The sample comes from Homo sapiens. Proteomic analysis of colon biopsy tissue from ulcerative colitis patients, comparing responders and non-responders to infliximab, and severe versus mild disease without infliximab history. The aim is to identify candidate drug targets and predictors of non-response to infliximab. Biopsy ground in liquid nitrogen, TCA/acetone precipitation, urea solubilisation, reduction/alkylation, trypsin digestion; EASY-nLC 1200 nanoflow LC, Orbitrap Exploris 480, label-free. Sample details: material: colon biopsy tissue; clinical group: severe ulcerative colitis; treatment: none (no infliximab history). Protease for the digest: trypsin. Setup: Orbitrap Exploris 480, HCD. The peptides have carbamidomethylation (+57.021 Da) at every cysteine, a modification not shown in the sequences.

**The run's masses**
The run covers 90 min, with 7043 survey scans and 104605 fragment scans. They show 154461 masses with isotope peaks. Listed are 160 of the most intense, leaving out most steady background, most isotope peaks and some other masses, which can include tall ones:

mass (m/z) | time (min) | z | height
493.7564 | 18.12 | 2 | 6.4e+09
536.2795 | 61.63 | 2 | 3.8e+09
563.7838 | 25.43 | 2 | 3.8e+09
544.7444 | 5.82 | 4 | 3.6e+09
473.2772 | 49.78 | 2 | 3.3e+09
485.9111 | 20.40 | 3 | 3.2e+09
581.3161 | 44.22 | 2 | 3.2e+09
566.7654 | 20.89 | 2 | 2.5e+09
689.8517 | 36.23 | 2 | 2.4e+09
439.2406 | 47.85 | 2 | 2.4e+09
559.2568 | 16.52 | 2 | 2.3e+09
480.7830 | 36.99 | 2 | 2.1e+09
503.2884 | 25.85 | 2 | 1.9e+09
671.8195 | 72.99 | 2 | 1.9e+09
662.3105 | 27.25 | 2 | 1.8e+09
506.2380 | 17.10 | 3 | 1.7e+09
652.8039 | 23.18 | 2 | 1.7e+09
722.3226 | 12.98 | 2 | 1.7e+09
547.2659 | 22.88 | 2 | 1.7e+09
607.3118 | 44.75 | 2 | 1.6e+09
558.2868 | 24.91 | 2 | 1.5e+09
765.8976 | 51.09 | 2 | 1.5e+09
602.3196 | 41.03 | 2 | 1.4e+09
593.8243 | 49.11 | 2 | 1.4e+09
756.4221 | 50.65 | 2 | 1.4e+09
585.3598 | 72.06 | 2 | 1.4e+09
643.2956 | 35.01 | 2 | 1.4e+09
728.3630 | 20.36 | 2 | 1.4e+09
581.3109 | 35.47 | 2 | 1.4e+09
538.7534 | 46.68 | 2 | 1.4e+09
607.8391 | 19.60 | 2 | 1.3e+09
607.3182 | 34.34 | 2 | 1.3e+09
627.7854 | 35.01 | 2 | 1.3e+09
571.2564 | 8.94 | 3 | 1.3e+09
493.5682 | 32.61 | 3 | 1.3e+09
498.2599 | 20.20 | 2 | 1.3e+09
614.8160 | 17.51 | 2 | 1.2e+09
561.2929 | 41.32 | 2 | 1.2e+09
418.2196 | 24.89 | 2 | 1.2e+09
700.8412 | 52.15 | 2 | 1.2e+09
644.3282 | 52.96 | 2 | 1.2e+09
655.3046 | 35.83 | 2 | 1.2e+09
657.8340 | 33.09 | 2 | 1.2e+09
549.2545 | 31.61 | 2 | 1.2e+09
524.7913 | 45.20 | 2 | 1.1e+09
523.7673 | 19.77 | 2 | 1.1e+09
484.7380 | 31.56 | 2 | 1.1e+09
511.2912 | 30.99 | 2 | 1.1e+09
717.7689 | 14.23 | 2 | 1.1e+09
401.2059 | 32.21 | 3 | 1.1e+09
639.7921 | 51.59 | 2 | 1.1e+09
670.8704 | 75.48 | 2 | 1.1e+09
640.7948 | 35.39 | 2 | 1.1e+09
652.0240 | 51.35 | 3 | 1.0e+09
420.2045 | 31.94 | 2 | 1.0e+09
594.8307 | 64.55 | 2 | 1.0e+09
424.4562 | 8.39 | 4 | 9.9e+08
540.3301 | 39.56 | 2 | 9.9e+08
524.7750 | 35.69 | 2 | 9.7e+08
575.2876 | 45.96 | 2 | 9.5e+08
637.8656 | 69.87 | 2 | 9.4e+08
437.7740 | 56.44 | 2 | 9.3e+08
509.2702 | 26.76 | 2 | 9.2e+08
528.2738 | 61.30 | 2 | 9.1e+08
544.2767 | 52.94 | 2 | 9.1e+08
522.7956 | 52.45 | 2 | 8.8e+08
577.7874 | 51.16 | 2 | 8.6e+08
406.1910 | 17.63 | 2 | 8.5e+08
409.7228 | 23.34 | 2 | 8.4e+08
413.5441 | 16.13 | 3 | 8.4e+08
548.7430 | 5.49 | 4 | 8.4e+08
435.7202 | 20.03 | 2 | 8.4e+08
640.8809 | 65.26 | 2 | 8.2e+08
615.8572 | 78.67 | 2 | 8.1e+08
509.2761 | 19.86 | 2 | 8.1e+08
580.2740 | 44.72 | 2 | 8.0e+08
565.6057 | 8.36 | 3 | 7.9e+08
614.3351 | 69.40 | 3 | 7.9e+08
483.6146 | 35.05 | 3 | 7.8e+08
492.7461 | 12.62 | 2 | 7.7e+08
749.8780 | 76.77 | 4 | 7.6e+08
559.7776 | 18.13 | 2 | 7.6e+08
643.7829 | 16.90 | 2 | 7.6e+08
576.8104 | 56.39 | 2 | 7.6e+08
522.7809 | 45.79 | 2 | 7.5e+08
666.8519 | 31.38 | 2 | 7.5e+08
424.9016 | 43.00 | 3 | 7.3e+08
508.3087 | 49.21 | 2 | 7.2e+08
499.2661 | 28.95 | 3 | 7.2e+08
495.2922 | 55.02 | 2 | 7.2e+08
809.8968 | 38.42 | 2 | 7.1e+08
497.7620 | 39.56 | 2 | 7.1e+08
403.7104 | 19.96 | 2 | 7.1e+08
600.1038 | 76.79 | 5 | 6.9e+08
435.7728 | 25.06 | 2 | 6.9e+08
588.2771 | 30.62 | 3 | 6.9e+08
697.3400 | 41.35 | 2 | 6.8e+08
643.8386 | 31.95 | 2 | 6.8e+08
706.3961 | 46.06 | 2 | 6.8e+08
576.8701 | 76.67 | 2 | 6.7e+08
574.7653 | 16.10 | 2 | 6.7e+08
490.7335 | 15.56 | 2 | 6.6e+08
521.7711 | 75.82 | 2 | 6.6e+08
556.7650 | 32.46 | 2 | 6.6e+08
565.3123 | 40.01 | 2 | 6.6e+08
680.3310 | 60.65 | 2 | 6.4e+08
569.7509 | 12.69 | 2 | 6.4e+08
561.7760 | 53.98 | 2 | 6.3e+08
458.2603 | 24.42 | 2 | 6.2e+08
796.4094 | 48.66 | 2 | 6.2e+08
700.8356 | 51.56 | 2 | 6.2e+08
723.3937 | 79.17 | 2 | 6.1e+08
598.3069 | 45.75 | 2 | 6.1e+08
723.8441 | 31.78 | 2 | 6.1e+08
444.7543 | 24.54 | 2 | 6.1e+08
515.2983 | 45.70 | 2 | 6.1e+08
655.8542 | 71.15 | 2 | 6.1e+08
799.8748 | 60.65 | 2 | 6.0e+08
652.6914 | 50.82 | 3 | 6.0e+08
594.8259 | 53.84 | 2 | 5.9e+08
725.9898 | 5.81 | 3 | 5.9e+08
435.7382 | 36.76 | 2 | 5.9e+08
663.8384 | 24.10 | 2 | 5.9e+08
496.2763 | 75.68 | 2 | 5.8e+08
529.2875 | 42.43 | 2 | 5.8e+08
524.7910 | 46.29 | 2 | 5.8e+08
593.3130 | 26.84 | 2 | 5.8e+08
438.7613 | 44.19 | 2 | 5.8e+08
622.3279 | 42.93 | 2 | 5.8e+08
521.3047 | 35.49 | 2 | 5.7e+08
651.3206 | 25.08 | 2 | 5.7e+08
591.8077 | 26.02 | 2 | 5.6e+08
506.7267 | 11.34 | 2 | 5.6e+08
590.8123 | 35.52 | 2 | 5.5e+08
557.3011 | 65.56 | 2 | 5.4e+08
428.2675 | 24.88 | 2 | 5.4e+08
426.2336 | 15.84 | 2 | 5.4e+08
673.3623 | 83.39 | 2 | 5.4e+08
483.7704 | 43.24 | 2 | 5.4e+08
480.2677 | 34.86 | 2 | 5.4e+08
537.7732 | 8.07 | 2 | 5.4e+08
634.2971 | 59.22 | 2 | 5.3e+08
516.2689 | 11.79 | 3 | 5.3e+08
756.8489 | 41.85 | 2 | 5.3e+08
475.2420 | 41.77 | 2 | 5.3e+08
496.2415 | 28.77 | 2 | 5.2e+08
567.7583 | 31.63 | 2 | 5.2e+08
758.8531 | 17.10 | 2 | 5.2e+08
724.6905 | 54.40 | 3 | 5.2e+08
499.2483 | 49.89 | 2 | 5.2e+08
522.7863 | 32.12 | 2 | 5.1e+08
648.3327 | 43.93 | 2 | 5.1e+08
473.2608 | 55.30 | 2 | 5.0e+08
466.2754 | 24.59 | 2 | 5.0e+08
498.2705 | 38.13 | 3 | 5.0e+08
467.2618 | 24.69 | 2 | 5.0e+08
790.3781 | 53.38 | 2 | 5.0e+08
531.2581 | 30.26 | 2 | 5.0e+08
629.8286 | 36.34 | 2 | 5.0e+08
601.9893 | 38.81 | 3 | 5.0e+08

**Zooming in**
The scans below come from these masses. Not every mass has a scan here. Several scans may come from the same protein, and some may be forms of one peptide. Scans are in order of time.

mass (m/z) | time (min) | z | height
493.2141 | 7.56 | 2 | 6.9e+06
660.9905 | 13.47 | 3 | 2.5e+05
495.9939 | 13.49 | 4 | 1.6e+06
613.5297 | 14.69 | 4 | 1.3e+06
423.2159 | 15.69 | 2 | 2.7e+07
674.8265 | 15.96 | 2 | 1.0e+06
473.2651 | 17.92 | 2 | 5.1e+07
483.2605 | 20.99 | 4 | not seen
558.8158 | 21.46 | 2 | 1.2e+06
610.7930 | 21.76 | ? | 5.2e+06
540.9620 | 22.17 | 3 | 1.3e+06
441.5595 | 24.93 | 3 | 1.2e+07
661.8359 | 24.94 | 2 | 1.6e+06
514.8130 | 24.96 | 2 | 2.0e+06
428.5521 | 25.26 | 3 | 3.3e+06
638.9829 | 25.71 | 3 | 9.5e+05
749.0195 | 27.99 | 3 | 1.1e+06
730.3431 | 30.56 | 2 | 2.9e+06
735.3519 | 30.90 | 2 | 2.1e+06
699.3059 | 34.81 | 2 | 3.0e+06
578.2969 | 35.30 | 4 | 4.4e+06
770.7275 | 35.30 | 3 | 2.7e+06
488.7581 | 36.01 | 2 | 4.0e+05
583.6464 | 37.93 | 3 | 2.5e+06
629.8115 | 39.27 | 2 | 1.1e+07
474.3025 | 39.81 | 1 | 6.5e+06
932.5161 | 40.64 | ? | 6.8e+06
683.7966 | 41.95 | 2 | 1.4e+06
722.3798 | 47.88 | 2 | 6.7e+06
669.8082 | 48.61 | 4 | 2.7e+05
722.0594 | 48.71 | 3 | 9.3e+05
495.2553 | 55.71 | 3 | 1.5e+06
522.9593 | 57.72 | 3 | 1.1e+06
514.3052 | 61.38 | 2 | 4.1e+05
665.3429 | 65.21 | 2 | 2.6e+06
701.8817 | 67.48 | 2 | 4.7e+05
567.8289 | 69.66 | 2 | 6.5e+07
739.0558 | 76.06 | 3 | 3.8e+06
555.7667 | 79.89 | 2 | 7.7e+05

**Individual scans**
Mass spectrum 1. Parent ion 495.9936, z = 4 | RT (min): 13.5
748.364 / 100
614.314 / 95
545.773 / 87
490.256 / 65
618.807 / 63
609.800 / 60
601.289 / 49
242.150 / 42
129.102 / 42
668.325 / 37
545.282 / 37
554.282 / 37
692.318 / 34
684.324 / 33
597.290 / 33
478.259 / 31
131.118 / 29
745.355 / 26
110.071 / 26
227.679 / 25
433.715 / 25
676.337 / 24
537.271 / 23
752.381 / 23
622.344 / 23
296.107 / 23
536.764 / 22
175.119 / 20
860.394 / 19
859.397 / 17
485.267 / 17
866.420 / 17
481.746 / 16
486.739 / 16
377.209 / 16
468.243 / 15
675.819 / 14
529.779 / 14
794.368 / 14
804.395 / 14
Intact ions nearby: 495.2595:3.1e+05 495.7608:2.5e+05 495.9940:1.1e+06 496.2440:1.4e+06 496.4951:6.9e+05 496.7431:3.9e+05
Annotation: b5 614.31 | y9-NH3^2 545.77 | y8^2 490.26 | y10^2 618.81 | y10-H2O^2 609.80 | int QL 242.15 | y9-H2O^2 545.28 | y9^2 554.28 | y11^2 684.32 | b5-NH3 597.29 | y4 478.26 | b6 745.36 | imm. H 110.07 | y7^2 433.72 | y6 752.38 | y1 175.12 | b4 485.27 | y7 866.42 | y8-NH3^2 481.75 | y3 377.21 | b4-NH3 468.24 | y11-NH3^2 675.82 | b13-NH3^2 794.37
Candidate: KLDQEMEQLNHHTTTR
Est. probability: 0.99

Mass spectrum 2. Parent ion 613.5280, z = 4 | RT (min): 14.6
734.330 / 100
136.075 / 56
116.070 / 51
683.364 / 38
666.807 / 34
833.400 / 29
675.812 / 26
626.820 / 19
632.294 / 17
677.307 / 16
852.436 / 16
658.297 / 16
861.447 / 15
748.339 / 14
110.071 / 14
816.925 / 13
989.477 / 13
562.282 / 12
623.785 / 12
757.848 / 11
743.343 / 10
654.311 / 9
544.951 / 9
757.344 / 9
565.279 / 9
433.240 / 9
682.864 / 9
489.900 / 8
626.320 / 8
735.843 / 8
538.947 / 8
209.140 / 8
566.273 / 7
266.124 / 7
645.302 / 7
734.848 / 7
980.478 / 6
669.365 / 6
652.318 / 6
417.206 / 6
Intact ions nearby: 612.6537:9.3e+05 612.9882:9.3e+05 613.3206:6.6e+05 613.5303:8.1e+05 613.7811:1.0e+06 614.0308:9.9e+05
Annotation: none
Candidate: unidentified

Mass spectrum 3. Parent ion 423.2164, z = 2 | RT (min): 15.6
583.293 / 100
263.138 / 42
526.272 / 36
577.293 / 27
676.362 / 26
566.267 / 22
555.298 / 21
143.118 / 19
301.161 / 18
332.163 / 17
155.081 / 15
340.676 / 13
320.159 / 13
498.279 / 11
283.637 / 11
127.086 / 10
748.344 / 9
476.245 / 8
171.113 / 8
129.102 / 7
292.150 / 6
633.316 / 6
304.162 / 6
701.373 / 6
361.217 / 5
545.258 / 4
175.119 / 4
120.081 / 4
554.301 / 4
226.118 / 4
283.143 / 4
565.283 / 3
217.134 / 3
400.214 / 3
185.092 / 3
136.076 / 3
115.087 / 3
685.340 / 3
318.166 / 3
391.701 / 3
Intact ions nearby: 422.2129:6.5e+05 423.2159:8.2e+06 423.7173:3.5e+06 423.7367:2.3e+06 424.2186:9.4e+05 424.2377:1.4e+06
Annotation: b3 301.16 | y6 701.37 | y5 545.26 | y1 175.12
Candidate: GSRPSDAR
Est. probability: 0.90
Apparently also in the isolation window: GIVTDSVR/2 at m/z 423.74, with b2 171.11 | y3 361.22 | y4 476.25 | y5 577.29 | y6 676.36

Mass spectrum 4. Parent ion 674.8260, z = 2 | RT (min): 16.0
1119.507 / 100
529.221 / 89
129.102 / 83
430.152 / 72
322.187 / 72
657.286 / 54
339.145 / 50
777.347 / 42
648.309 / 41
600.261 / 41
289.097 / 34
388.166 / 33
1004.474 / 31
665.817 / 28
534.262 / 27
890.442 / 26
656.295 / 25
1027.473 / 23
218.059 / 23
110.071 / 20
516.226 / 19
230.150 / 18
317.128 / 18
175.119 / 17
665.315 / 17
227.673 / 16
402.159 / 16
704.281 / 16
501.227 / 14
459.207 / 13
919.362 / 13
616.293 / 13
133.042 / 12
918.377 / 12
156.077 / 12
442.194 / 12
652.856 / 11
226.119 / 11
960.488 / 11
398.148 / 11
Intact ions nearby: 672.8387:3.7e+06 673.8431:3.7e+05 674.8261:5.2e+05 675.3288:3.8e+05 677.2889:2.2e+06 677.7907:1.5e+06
Annotation: y9 1119.51 | y2 322.19 | y6 777.35 | y5 648.31 | y8 1004.47 | prec-H2O^2 665.82 | y4 534.26 | y7 890.44 | b9 1027.47 | b2 230.15 | y1 175.12 | b4-NH3 442.19
Candidate: TKDNLENPDFR
Est. probability: 0.99

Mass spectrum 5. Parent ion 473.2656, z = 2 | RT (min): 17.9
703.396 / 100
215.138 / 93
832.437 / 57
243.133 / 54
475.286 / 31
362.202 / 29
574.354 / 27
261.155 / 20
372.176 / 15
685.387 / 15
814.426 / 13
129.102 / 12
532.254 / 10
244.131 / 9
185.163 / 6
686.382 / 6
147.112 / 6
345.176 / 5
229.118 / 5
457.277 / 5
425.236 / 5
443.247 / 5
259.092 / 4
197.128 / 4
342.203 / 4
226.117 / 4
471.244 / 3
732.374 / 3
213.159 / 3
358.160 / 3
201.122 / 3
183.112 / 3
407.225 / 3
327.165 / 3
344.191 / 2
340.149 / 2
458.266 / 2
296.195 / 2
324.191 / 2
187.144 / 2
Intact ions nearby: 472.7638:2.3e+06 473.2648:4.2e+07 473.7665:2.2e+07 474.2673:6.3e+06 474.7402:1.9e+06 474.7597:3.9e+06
Annotation: y6 703.40 | a2 215.14 | y7 832.44 | b2 243.13 | y4 475.29 | y3 362.20 | y5 574.35 | y2 261.16 | b3 372.18 | y7-H2O 814.43 | y1-H2O 129.10 | y2-NH3 244.13 | int VL-CO 185.16 | y1 147.11 | y3-NH3 345.18 | int EV 229.12 | y4-H2O 457.28 | a4 443.25 | int EE 259.09 | int EVL 342.20 | b4 471.24 | int VL 213.16 | int EEV 358.16 | int EV-CO 201.12 | y3-H2O 344.19 | int EEV-H2O 340.15 | int EVL-H2O 324.19
Candidate: LEEVLTNK
Est. probability: 0.99

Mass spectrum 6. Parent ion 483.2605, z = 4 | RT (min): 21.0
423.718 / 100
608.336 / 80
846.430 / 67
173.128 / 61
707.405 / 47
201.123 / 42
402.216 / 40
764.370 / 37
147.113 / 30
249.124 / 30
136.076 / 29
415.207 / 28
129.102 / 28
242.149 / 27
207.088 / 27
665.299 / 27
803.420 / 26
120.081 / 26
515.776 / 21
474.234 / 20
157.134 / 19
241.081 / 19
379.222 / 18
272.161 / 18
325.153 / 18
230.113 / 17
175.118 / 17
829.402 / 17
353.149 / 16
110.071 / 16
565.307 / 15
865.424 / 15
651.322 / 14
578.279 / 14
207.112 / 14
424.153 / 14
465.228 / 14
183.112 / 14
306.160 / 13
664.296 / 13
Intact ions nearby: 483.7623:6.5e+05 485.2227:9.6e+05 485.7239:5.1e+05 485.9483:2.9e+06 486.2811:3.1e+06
Annotation: y6^2 423.72 | y6 846.43 | y6-NH3^2 415.21 | b2 242.15 | y8^2 515.78 | int ATV 272.16 | int ASA 230.11 | y1 175.12 | y6-NH3 829.40 | imm. H 110.07 | y9^2 565.31 | y4 578.28
Candidate: LQTQASATVAIPK[Carbamyl]EHHR
Est. probability: 0.40

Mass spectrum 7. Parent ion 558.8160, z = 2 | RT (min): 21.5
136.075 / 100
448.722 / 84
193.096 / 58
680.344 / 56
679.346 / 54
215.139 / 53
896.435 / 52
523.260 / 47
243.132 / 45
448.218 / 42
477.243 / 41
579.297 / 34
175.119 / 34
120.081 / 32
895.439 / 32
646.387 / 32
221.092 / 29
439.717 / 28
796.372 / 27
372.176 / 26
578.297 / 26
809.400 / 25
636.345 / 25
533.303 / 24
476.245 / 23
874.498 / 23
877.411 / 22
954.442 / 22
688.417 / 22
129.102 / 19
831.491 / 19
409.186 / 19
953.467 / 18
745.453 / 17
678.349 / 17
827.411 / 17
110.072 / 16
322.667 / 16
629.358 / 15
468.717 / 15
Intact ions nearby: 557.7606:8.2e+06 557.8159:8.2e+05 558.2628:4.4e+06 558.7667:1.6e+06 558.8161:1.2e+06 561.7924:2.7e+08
Compared with scan 5, this peptide measures about 171.10 Da heavier. The peaks in common include that scan's b2 and b3. Shifted by that mass: scan 5's y3 to 533.30 (y4 here), y4 to 646.39 (y5 here), y5 to 745.45 (y6 here), y6 to 874.50 (y7 here).
Annotation: a2 215.14 | b2 243.13 | y5 646.39 | b3 372.18 | y4 533.30 | y7 874.50 | y1-H2O 129.10 | y6 745.45 | y5-NH3 629.36
Candidate: LEEVLTNK[Carbamyl]K
Est. probability: 0.85
Could also be: LEEVLTNKK[Carbamyl] (confidence 0.05)

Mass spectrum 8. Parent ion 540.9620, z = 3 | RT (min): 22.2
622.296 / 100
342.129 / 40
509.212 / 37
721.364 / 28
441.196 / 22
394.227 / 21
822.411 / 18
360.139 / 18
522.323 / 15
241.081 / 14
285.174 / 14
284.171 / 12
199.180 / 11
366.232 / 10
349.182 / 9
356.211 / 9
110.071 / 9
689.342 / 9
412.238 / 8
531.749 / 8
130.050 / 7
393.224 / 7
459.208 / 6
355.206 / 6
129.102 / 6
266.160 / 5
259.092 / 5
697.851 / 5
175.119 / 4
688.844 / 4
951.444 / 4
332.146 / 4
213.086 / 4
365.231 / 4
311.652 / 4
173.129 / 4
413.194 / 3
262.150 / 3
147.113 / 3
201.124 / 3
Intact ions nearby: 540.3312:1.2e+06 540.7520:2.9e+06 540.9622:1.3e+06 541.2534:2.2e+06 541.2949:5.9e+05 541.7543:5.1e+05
Annotation: a2 199.18 | imm. H 110.07 | y11-NH3^2 689.34 | y1-H2O 129.10 | y11^2 697.85 | y11-H2O^2 688.84 | y1 147.11
Candidate: LIQDQQEQIQHLK
Est. probability: 0.60

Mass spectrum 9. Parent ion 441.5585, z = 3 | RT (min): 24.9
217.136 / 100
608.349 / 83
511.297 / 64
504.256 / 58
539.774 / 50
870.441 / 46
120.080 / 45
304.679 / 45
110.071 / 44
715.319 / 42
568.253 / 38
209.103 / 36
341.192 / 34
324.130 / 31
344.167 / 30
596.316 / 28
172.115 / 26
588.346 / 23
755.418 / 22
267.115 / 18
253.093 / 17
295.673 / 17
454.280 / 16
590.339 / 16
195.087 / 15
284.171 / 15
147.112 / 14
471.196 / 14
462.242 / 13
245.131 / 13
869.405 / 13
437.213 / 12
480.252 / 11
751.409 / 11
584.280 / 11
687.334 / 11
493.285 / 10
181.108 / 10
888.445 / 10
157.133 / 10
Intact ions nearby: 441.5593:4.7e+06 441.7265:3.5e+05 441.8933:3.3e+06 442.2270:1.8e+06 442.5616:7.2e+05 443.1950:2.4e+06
Annotation: a2 217.14 | y6 608.35 | y5 511.30 | y9^2 504.26 | y10^2 539.77 | y8 870.44 | imm. F 120.08 | y6^2 304.68 | imm. H 110.07 | b6 715.32 | b5 568.25 | int AH 209.10 | y3 341.19 | int AHD 324.13 | y11^2 596.32 | y7 755.42 | int HD 253.09 | y4 454.28 | int GH 195.09 | y2 284.17 | y1 147.11 | int AHDF 471.20 | int PGIGH 462.24 | b2 245.13 | int IAHD 437.21 | int AH-CO 181.11
Candidate: MIAHDFPGIGHK
Est. probability: 0.99

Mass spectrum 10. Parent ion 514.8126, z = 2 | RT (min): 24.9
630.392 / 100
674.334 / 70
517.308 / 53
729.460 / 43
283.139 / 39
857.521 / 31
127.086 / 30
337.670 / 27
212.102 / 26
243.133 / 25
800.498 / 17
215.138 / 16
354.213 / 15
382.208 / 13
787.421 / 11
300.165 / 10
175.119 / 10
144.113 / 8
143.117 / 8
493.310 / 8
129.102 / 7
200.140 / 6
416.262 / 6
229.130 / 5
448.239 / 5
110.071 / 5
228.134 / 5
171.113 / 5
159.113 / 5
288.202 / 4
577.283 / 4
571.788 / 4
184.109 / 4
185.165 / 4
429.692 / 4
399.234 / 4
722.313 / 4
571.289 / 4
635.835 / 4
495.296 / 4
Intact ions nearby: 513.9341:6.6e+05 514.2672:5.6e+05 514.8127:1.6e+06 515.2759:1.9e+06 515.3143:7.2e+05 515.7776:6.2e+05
Annotation: y5 630.39 | y4 517.31 | y6 729.46 | b3-NH3 283.14 | y8 857.52 | b2-NH3 212.10 | y7 800.50 | int IT 215.14 | b4-NH3 382.21 | b3 300.17 | y1 175.12 | a1 144.11 | int AV-CO 143.12 | y3 416.26 | b2 229.13 | int GAV 228.13 | int AV 171.11 | y2 288.20 | b4 399.23 | b5-NH3 495.30
Candidate: K[Carbamyl]GAVITQIR
Est. probability: 0.75
Could also be: [Carbamyl]-KGAVITQIR (confidence 0.10)

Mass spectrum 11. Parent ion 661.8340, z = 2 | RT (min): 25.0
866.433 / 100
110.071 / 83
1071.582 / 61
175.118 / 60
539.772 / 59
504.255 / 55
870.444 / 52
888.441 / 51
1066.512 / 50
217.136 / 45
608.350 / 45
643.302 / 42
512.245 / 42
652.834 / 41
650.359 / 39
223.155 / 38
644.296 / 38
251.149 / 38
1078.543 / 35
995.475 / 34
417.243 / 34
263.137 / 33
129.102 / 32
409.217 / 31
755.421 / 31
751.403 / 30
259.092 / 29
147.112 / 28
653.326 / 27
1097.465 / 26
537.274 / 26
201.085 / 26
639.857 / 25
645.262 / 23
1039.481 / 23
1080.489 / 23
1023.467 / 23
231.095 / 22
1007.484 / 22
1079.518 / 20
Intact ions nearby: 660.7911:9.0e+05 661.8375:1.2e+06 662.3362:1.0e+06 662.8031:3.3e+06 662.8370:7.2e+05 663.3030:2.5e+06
The same neutral mass as scan 9, at another charge and at about the same time. The peaks in common include that scan's y1, y6, y7, y8, y9^2 and y10^2.
Annotation: imm. H 110.07 | y10^2 539.77 | y9^2 504.26 | y8 870.44 | a2 217.14 | y6 608.35 | prec-H2O^2 652.83 | y10 1078.54 | y1-H2O 129.10 | y7 755.42 | y1 147.11 | prec-NH3^2 653.33
Candidate: MIAHDFPGIGHK
Est. probability: 0.99

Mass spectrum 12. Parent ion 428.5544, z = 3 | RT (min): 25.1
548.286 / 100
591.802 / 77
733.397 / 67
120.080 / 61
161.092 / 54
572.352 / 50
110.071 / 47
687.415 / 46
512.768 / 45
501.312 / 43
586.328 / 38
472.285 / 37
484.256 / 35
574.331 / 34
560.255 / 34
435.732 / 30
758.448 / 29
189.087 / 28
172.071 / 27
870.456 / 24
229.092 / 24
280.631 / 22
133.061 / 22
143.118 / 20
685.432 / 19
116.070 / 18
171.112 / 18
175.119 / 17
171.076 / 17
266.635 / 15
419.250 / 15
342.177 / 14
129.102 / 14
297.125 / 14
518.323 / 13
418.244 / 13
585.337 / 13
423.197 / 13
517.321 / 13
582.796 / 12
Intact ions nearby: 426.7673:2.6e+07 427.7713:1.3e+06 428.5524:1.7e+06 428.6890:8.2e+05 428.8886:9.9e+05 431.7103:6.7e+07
Annotation: y10^2 548.29 | y11^2 591.80 | y6 733.40 | imm. F 120.08 | a2 161.09 | imm. H 110.07 | y9^2 512.77 | y5 586.33 | y4 472.29 | y8^2 484.26 | y7^2 435.73 | b2 189.09 | y7 870.46 | y1 175.12 | b2-H2O 171.08 | y11-H2O^2 582.80
Candidate: TSAGPHFNPLSR
Est. probability: 0.99

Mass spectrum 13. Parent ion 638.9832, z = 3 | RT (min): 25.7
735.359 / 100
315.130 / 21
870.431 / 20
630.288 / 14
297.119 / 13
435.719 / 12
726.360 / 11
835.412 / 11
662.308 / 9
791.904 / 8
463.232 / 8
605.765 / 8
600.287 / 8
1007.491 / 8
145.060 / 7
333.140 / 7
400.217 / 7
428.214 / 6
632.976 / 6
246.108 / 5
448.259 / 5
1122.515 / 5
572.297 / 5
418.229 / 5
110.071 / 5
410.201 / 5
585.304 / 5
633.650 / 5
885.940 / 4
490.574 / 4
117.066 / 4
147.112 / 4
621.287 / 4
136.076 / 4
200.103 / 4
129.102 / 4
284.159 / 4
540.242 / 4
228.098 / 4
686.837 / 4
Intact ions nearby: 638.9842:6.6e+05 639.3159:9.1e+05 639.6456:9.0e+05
Annotation: y13^2 735.36 | b4-H2O 315.13 | y8 870.43 | y11^2 630.29 | y8^2 435.72 | y13-H2O^2 726.36 | y15^2 835.41 | y14^2 791.90 | int PLHD 463.23 | b12^2 600.29 | y9 1007.49 | b2 145.06 | b4 333.14 | b5-H2O 428.21 | prec-H2O^3 632.98 | b3 246.11 | y4 448.26 | y10 1122.52 | imm. H 110.07 | y16^2 885.94 | a2 117.07 | y1 147.11 | y11-H2O^2 621.29 | y1-H2O 129.10 | b3-H2O 228.10 | y12^2 686.84
Candidate: SGTSIPLHDHPGMHGMLK
Est. probability: 0.99

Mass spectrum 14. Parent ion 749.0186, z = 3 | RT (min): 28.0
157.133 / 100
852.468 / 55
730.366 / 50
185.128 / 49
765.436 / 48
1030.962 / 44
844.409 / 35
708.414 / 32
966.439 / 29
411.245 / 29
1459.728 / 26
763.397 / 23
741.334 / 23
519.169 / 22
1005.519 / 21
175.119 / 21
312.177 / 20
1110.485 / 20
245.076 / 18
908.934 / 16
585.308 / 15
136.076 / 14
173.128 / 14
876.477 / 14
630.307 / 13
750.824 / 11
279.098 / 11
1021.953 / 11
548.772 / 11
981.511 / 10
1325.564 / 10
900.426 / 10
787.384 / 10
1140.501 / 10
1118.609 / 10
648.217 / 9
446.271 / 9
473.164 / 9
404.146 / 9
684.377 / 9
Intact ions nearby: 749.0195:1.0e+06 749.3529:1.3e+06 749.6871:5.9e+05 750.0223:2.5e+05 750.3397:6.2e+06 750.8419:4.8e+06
Annotation: a2 157.13 | y13^2 730.37 | b2 185.13 | y19^2 1030.96 | y16^2 844.41 | y18^2 966.44 | y13 1459.73 | y7 763.40 | y9 1005.52 | int ED 245.08 | y17^2 908.93 | y8 876.48 | y19-H2O^2 1021.95 | y17-NH3^2 900.43 | y14^2 787.38 | y10 1118.61 | y4 446.27
Candidate: AIEDEGGNPDEIEITSEGNKK
Est. probability: 0.99

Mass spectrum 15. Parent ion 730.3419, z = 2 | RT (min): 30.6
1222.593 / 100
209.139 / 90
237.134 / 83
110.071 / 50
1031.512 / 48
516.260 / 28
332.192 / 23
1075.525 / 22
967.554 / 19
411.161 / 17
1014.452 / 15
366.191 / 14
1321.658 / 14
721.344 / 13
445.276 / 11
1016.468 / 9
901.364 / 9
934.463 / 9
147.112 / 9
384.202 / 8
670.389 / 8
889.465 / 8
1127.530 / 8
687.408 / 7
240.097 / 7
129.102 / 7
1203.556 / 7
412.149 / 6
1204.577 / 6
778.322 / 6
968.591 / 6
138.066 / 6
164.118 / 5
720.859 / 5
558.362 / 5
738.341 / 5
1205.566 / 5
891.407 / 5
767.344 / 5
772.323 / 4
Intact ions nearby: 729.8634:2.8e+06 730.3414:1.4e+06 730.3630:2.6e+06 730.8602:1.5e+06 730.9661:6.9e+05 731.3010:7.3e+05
Annotation: y9 1031.51 | y9^2 516.26 | b4-H2O 411.16 | prec-H2O^2 721.34 | y8 934.46 | b2-NH3 240.10 | y11 1203.56 | b4-NH3 412.15 | y6 738.34
Candidate: QQGDPPVEFATDR
Est. probability: 0.90

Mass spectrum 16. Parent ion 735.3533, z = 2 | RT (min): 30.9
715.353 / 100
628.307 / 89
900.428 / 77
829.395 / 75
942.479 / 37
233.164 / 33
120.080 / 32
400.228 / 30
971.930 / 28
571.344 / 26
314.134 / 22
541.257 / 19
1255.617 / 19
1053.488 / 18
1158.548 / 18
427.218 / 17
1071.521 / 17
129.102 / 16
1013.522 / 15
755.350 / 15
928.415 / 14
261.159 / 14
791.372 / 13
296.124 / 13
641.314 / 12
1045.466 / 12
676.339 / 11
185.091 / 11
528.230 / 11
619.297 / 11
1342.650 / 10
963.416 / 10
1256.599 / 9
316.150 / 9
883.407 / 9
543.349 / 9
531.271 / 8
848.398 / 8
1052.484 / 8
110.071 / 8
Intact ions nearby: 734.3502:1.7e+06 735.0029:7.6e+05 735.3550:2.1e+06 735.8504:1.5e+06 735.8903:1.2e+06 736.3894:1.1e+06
Annotation: y6 715.35 | y11^2 628.31 | y7 829.40 | y8 942.48 | y3 400.23 | int PSE 314.13 | int PSEIN 541.26 | y11 1255.62 | y10 1158.55 | int PSEI 427.22 | y9 1071.52 | b7 755.35 | int PSE-H2O 296.12 | b6 641.31 | int PS 185.09 | b5 528.23 | y11-H2O^2 619.30 | y4 531.27 | b10-H2O 1052.48
Candidate: VDPSEINPSMPQR
Est. probability: 0.99

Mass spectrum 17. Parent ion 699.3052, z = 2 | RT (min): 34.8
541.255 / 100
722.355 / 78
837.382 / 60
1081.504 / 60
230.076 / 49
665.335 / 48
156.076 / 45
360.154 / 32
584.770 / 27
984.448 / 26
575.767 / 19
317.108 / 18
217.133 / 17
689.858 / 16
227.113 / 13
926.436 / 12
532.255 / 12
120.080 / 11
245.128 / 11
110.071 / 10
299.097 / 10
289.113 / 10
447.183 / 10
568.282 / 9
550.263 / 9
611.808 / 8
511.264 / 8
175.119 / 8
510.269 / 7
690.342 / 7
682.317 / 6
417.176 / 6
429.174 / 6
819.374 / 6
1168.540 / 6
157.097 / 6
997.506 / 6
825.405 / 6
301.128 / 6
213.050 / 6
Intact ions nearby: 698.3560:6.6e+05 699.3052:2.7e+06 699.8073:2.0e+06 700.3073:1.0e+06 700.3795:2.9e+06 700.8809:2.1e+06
Annotation: y11^2 541.26 | y8 722.36 | y9 837.38 | y11 1081.50 | b2 230.08 | y7 665.34 | y1 156.08 | int PFD 360.15 | y12^2 584.77 | y10 984.45 | y12-H2O^2 575.77 | b3 317.11 | int PF-CO 217.13 | y2 227.11 | imm. F 120.08 | int PF 245.13 | imm. H 110.07 | b3-H2O 299.10 | a3 289.11 | int SPFD 447.18 | y6 568.28 | y5 511.26 | int PFDG 417.18 | y9-H2O 819.37 | y12 1168.54 | b2-NH3 213.05
Candidate: DNSPFDGPGGNLAH
Est. probability: 0.99

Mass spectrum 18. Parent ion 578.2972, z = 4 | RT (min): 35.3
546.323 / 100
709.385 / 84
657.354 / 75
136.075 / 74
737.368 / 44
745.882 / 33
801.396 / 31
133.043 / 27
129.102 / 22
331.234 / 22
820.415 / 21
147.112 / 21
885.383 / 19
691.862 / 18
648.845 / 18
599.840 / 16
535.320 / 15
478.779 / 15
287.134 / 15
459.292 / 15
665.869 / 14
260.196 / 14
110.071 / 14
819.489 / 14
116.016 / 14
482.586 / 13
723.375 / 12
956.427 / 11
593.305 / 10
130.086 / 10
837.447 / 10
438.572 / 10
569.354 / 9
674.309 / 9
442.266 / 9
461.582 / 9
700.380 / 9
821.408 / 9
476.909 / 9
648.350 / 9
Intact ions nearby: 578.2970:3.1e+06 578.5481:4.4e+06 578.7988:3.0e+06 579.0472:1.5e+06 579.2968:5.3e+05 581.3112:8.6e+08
Annotation: y5 546.32 | y6 709.39 | b11^2 657.35 | imm. Y 136.08 | b12^2 737.37 | b13^2 801.40 | imm. C(cam) 133.04 | y1-H2O 129.10 | y3 331.23 | y7-NH3 820.42 | y1 147.11 | b11-NH3^2 648.85 | b10^2 599.84 | b9^2 535.32 | b8^2 478.78 | int SQA 287.13 | y4 459.29 | y2 260.20 | imm. H 110.07 | b7 819.49 | y1-NH3 130.09 | y7 837.45 | b11^3 438.57 | y4-NH3 442.27 | b11-H2O^2 648.35
Candidate: KPLMVIHHLEDCQYSQALK
Est. probability: 0.99

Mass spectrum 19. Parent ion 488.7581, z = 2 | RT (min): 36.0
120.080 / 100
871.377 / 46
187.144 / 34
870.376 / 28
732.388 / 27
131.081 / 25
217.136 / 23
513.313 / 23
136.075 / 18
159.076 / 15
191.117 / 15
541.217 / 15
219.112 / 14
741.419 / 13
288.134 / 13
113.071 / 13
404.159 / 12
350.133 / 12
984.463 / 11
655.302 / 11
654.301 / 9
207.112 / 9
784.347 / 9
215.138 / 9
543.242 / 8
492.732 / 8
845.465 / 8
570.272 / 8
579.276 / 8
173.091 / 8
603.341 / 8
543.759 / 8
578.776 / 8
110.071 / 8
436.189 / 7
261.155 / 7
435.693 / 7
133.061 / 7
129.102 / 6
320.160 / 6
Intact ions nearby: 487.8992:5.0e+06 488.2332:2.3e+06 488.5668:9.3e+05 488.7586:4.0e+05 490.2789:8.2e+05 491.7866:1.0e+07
Annotation: y6 732.39 | a2 217.14 | y7 845.47 | y5 603.34
Candidate: MLEELVSR
Est. probability: 0.90

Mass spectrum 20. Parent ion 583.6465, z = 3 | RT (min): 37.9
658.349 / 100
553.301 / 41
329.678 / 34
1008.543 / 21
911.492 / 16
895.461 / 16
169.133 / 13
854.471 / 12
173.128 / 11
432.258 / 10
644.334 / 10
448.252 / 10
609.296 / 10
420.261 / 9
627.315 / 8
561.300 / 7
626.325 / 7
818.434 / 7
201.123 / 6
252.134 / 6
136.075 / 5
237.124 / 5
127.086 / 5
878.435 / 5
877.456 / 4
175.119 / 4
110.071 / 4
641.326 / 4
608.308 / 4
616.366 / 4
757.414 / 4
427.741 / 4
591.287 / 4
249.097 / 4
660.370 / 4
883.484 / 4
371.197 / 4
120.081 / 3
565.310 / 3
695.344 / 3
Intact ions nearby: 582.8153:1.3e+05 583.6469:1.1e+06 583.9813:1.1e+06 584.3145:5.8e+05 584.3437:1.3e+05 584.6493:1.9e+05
Annotation: y6 658.35 | y11^2 553.30 | y6^2 329.68 | y10 1008.54 | y9 911.49 | b10 895.46 | y8 854.47 | a2 173.13 | y4 432.26 | b7 644.33 | int PPGPV 448.25 | b7-NH3 627.32 | y5 561.30 | b7-H2O 626.33 | b2 201.12 | int PPG 252.13 | b10-NH3 878.44 | b10-H2O 877.46 | y1 175.12 | y6-NH3 641.33 | y7 757.41 | y8^2 427.74 | b8^2 371.20
Candidate: SLGK[Carbamyl]GSAPPGPVPEGSIR
Est. probability: 0.60
Could also be: [Carbamyl]-SLGKGSAPPGPVPEGSIR (confidence 0.15)

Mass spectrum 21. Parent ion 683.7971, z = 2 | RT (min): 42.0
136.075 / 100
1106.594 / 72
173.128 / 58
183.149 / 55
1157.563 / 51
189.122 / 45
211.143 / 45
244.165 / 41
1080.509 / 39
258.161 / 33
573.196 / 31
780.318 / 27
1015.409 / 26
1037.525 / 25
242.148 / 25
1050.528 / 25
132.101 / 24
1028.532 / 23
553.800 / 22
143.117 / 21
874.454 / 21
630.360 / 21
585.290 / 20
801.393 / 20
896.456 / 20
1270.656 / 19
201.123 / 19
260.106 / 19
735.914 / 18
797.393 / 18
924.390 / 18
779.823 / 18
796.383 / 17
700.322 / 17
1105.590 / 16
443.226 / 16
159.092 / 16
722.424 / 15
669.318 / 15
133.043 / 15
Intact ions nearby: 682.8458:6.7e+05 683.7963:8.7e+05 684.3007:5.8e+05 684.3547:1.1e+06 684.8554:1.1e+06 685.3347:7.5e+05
Annotation: imm. Y 136.08 | y2 189.12 | int PEACD 573.20 | b9 1015.41 | b2 242.15 | y1 132.10 | b4 443.23 | b6 669.32 | imm. C(cam) 133.04
Candidate: LQNSPEACDYGL
Est. probability: 0.99

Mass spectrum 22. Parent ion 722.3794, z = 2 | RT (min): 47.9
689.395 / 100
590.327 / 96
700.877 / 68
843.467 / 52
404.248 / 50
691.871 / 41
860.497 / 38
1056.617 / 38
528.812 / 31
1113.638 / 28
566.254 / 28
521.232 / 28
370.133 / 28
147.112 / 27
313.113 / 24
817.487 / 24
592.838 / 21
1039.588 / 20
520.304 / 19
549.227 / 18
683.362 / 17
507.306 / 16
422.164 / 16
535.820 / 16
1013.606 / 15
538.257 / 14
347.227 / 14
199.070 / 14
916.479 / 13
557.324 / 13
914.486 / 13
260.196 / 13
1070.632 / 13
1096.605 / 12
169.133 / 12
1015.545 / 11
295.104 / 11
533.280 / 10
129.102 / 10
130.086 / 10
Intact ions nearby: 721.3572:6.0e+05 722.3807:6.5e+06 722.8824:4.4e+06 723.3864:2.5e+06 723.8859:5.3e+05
Annotation: y6 689.40 | y5 590.33 | y7-NH3 843.47 | y4 404.25 | y7 860.50 | y9 1056.62 | y9^2 528.81 | y10 1113.64 | b6-H2O 566.25 | b4-H2O 370.13 | y1 147.11 | b3-H2O 313.11 | y9-NH3 1039.59 | y3 347.23 | b2-H2O 199.07 | y10^2 557.32 | y2 260.20 | y10-NH3 1096.61 | y1-H2O 129.10 | y1-NH3 130.09
Candidate: ESNGPVK[Carbamyl]VWGSIK
Est. probability: 0.90

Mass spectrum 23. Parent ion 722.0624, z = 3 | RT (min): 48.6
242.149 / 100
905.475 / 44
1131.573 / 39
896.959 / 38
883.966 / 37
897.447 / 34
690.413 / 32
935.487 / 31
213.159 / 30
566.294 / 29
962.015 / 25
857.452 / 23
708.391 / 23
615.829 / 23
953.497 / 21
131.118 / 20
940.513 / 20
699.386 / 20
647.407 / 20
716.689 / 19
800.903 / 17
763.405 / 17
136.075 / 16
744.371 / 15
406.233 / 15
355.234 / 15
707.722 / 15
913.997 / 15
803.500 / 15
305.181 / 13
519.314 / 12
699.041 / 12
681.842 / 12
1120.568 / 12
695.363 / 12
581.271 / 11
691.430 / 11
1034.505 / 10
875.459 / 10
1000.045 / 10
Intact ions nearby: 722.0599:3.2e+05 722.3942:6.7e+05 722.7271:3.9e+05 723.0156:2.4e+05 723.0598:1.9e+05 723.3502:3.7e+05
Annotation: b2 242.15 | y16^2 905.48 | y16-NH3^2 896.96 | y6 690.41 | b8 935.49 | y17^2 962.02 | y17-NH3^2 953.50 | y4 406.23 | b3 355.23 | y7 803.50 | y3 305.18 | y5 519.31 | int PRPDD 581.27
Candidate: IQIPRPDDPSNQIK[Carbamyl]ITGTK
Est. probability: 0.40

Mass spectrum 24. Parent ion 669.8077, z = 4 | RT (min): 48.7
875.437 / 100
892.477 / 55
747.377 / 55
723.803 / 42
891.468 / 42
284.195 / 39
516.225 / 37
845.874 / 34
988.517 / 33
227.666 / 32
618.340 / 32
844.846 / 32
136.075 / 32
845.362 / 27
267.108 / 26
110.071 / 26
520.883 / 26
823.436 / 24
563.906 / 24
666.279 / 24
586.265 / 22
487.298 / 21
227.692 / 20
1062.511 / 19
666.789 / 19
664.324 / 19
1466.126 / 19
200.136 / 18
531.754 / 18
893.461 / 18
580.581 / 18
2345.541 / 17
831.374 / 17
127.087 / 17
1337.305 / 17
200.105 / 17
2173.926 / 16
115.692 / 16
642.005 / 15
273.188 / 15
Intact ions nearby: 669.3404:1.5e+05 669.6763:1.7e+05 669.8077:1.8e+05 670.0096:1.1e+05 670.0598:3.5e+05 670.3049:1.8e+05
Annotation: y7 875.44 | y6 747.38 | b13^2 723.80 | b10^2 516.23 | y8 988.52 | y5 618.34 | b15^2 844.85 | b2 267.11 | imm. H 110.07 | b14^3 520.88 | b12^2 666.28 | y4 487.30 | y11-H2O^2 664.32
Candidate: HEISPGHDGTWNDNQLQEMAQLR
Est. probability: 0.90

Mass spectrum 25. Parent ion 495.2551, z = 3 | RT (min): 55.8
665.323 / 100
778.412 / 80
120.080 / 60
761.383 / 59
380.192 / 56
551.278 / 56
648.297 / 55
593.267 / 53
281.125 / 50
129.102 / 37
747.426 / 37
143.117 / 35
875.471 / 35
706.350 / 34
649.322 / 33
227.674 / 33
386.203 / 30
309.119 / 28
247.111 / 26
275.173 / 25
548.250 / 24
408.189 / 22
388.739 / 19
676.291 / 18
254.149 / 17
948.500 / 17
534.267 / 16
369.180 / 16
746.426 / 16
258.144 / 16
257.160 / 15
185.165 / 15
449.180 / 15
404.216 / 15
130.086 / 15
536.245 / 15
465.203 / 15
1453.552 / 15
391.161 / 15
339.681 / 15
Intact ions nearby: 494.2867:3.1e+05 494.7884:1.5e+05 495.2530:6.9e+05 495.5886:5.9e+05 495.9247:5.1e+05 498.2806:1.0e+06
Annotation: y5 665.32 | y6 778.41 | imm. F 120.08 | y6-NH3 761.38 | a5 380.19 | y4 551.28 | y5-NH3 648.30 | b7 593.27 | a4 281.13 | y1-H2O 129.10 | b8 706.35 | y3-H2O 386.20 | b4 309.12 | y2 275.17 | b5 408.19 | int GPV 254.15 | y8 948.50 | y2-NH3 258.14 | y2-H2O 257.16 | y3 404.22 | y1-NH3 130.09 | b6 536.25 | int NFE 391.16
Candidate: GD[Dehydrated]GPVQGIINFEQK
Est. probability: 0.85

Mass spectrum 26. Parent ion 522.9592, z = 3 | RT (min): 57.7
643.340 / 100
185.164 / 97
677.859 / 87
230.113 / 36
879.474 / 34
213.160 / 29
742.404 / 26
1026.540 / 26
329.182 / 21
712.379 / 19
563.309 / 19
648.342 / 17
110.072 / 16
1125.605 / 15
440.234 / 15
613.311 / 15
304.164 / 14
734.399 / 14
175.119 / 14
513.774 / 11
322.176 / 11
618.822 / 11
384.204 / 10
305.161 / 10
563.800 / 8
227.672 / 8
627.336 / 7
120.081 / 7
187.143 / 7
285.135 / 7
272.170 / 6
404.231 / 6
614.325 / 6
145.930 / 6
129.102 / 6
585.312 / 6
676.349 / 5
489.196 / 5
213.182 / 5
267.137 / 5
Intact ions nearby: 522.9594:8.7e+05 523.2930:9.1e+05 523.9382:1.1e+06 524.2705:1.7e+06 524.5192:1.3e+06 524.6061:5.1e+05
Annotation: y5 643.34 | a2 185.16 | y11^2 677.86 | int TQ 230.11 | y7 879.47 | b2 213.16 | y6 742.40 | y8 1026.54 | int TQV 329.18 | y9^2 563.31 | imm. H 110.07 | y9 1125.61 | y7^2 440.23 | y2 304.16 | y12^2 734.40 | y1 175.12 | y8^2 513.77 | y5^2 322.18 | y10-NH3^2 618.82 | int VFH 384.20 | y10^2 627.34 | imm. F 120.08 | int FH 285.14 | b7-H2O^2 404.23
Candidate: VITQVFHVPLEER
Est. probability: 0.99

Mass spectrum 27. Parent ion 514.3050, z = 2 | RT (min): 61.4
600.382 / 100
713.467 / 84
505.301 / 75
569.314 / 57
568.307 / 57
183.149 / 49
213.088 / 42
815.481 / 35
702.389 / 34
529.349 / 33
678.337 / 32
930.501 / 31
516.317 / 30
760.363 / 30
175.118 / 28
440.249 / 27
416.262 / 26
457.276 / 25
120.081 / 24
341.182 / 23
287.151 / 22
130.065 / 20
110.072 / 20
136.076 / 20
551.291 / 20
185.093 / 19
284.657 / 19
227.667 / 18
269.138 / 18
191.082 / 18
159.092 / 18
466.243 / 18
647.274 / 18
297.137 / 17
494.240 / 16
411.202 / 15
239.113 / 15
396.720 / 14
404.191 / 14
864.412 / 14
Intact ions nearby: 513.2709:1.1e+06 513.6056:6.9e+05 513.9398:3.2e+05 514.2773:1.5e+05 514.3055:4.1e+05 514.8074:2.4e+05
Annotation: y5 600.38 | y6 713.47 | prec-H2O^2 505.30 | y4 529.35 | y1 175.12 | y3 416.26 | a2 287.15 | imm. W 159.09 | b2-H2O 297.14 | b3-NH3 411.20
Candidate: QWIALLQR
Est. probability: 0.98

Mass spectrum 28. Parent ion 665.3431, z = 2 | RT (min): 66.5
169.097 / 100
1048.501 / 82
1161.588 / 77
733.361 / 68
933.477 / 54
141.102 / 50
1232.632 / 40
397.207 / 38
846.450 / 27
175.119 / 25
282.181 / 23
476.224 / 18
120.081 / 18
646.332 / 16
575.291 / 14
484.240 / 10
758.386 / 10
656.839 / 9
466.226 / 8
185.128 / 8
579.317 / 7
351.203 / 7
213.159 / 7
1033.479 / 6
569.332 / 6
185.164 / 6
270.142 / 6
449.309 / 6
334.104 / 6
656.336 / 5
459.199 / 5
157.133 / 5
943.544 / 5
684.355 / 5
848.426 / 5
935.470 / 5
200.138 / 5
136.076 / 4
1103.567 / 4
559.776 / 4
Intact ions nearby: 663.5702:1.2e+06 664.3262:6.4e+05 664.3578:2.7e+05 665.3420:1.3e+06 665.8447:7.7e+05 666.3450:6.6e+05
Annotation: b2 169.10 | y9 1048.50 | y10 1161.59 | y6 733.36 | y8 933.48 | a2 141.10 | y11 1232.63 | b4 397.21 | y7 846.45 | y1 175.12 | b3 282.18 | y3 476.22 | y5 646.33 | y4 575.29 | b5 484.24 | b5-H2O 466.23 | int AL 185.13 | b6-H2O 579.32 | prec-H2O^2 656.34 | y3-NH3 459.20 | int AL-CO 157.13 | b7 684.36
Candidate: PALDSLSAVWDR
Est. probability: 0.99

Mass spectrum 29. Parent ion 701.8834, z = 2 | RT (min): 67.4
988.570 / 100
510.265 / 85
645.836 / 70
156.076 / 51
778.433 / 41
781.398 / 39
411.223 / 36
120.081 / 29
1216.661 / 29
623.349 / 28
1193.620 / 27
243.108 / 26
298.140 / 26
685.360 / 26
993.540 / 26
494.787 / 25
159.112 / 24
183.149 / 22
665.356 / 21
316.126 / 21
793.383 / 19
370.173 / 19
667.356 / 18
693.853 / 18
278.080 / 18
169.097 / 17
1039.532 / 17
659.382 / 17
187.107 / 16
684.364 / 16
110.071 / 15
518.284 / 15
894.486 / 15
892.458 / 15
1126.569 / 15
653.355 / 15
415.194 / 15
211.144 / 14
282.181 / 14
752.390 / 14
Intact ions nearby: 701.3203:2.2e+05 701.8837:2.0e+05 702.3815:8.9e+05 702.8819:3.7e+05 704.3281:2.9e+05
Annotation: y8 988.57 | y6 778.43 | imm. F 120.08 | y11 1216.66 | y8^2 494.79 | a2 159.11 | y5 665.36 | int SGGN 316.13 | b2-H2O 169.10 | b2 187.11 | y4 518.28 | b5 415.19
Candidate: VSGGNPILFELEK
Est. probability: 0.80

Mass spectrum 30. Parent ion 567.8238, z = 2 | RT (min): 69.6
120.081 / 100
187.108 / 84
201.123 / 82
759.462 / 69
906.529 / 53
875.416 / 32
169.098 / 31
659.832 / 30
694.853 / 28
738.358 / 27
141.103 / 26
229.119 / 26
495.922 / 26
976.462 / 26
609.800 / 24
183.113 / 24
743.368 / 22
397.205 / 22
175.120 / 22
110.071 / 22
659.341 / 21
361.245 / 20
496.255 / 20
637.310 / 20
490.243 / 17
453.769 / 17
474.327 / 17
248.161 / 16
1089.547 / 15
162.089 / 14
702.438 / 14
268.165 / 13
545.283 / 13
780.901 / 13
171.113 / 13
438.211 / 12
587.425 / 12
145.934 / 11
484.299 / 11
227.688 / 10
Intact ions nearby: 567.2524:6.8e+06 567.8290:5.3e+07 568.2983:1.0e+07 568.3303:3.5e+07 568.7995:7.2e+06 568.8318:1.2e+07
Annotation: imm. F 120.08 | a2 201.12 | y7 759.46 | y8 906.53 | b2 229.12 | y3 361.25 | y8^2 453.77 | y4 474.33 | y2 248.16 | y6 702.44
Candidate: EVFGDLLLTK
Est. probability: 0.99

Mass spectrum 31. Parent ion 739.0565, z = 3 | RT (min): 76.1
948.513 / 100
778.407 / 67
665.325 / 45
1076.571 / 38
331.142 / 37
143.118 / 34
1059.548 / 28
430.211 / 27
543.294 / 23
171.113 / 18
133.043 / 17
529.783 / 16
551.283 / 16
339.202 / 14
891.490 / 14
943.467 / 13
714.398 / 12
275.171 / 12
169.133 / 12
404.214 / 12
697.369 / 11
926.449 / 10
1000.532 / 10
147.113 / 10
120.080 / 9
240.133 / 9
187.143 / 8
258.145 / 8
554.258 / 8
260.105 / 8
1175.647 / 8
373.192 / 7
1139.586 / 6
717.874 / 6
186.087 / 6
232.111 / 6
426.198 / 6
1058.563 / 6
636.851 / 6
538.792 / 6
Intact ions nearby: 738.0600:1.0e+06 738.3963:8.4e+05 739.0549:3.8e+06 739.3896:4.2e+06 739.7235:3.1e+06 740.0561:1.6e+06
Compared with scan 25, this peptide measures about 731.40 Da heavier. The peaks in common include scan 25's y2, y3, y4, y5, y6 and y8. Moved by the same mass: scan 25's b5 to 1139.59 (b11 here).
Annotation: y8 948.51 | y6 778.41 | y5 665.33 | y9 1076.57 | b3 331.14 | a2 143.12 | y9-NH3 1059.55 | b4 430.21 | b5 543.29 | b2 171.11 | imm. C(cam) 133.04 | y9-H2O^2 529.78 | y4 551.28 | y7 891.49 | b9 943.47 | b6 714.40 | y2 275.17 | y3 404.21 | b6-NH3 697.37 | y1 147.11 | imm. F 120.08 | y2-NH3 258.15 | int VC 260.11 | y10 1175.65 | int CVL 373.19 | b11 1139.59 | int QG 186.09 | int VC-CO 232.11 | y9-H2O 1058.56 | y11^2 636.85 | y9^2 538.79
Candidate: AVCVLK[Carbamyl]GDGPVQGIINFEQK
Est. probability: 0.90

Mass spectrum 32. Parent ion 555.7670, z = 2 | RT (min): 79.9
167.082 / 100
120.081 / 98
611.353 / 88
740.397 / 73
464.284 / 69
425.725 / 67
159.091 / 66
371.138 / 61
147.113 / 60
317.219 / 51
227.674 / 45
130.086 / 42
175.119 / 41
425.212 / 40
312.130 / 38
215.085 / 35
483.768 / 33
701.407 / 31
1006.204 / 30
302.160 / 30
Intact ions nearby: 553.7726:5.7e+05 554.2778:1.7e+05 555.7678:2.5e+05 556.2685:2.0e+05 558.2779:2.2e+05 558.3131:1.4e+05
Annotation: imm. F 120.08 | y5 611.35 | y6 740.40 | y4 464.28 | y7-H2O^2 425.73 | b3 371.14 | y1 147.11 | y3 317.22 | y1-NH3 130.09 | a2 215.09
Candidate: [Gln->pyro-Glu]-QMQEFFGLK
Est. probability: 0.99

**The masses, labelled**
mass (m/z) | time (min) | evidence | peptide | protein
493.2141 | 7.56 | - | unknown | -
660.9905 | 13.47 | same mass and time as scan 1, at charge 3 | KLDQEMEQLNHHTTTR | RAD50
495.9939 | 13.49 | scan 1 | KLDQEMEQLNHHTTTR | RAD50
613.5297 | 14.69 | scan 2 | unknown | -
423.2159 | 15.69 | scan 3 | GSRPSDAR | SAFB
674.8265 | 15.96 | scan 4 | TKDNLENPDFR | PLCG2
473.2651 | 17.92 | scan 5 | LEEVLTNK | GSTO1
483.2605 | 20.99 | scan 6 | LQTQASATVAIPK[Carbamyl]EHHR (only a guess) | HDLBP, if the peptide is right
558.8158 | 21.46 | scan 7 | LEEVLTNK[Carbamyl]K (site uncertain) | GSTO1
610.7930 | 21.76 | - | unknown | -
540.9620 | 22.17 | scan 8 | LIQDQQEQIQHLK (uncertain) | RAD50, if the peptide is right
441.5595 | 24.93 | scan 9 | MIAHDFPGIGHK | MMP1
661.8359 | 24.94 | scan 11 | MIAHDFPGIGHK | MMP1
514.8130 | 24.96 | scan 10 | K[Carbamyl]GAVITQIR (site uncertain) | HDLBP
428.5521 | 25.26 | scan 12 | TSAGPHFNPLSR | SOD1
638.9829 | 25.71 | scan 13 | SGTSIPLHDHPGMHGMLK | ADO
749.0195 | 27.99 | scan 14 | AIEDEGGNPDEIEITSEGNKK | SAFB
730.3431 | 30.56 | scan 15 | QQGDPPVEFATDR | PLCG2
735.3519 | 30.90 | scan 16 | VDPSEINPSMPQR | PLCG2
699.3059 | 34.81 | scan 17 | DNSPFDGPGGNLAH | MMP1
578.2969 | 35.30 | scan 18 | KPLMVIHHLEDCQYSQALK | AGR3
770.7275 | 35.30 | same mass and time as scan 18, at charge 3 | KPLMVIHHLEDCQYSQALK | AGR3
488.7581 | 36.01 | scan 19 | MLEELVSR | TBC1D22A
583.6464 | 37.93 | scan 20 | SLGK[Carbamyl]GSAPPGPVPEGSIR (uncertain) | GSTO1, if the peptide is right
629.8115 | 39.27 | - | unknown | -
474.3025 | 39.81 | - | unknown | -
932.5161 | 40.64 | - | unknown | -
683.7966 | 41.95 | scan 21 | LQNSPEACDYGL | GSTO1
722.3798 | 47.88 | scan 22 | ESNGPVK[Carbamyl]VWGSIK | SOD1
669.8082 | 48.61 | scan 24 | HEISPGHDGTWNDNQLQEMAQLR | ATG16L1
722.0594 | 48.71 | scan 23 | IQIPRPDDPSNQIK[Carbamyl]ITGTK (only a guess) | HDLBP, if the peptide is right
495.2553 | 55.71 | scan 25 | GD[Dehydrated]GPVQGIINFEQK | SOD1
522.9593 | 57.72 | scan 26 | VITQVFHVPLEER | HDLBP
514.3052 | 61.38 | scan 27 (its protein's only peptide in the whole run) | QWIALLQR | RNF130 (rests on one peptide)
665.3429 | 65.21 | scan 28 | PALDSLSAVWDR | HCCS
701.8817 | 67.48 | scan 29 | VSGGNPILFELEK (uncertain) | EIF2D, if the peptide is right
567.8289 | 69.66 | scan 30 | EVFGDLLLTK | PLCG2
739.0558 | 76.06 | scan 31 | AVCVLK[Carbamyl]GDGPVQGIINFEQK | SOD1
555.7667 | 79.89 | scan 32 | [Gln->pyro-Glu]-QMQEFFGLK | MMP1

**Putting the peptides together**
- Scans 3 and 14: 2 peptides of Scaffold attachment factor B1 (SAFB, Q15424). These scans cover residues 64-84 and 903-910 of its 915 residues.
- Scans 4, 15, 16 and 30: 4 peptides of 1-phosphatidylinositol 4,5-bisphosphate phosphodiesterase gamma-2 (PLCG2, P16885). These scans cover residues 423-432, 760-772, 880-892 and 943-953 of its 1265 residues.
- Scans 5, 7 and 21: 3 peptides of Glutathione S-transferase omega-1 (GSTO1, P78417). These scans cover residues 153-161 and 230-241 of its 241 residues. Scan 20 may belong here too.
- Scans 9, 11, 17 and 32: 3 peptides of Interstitial collagenase (MMP1, P03956). These scans cover residues 66-74, 170-183 and 414-425 of its 469 residues.
- Scans 10 and 26: 2 peptides of Vigilin (HDLBP, Q00341). These scans cover residues 75-87 and 1071-1079 of its 1268 residues. Scans 6 and 23 may belong here too.
- Scans 12, 22, 25 and 31: 4 peptides of Superoxide dismutase [Cu-Zn] (SOD1, P00441). These scans cover residues 5-37 and 59-70 of its 154 residues.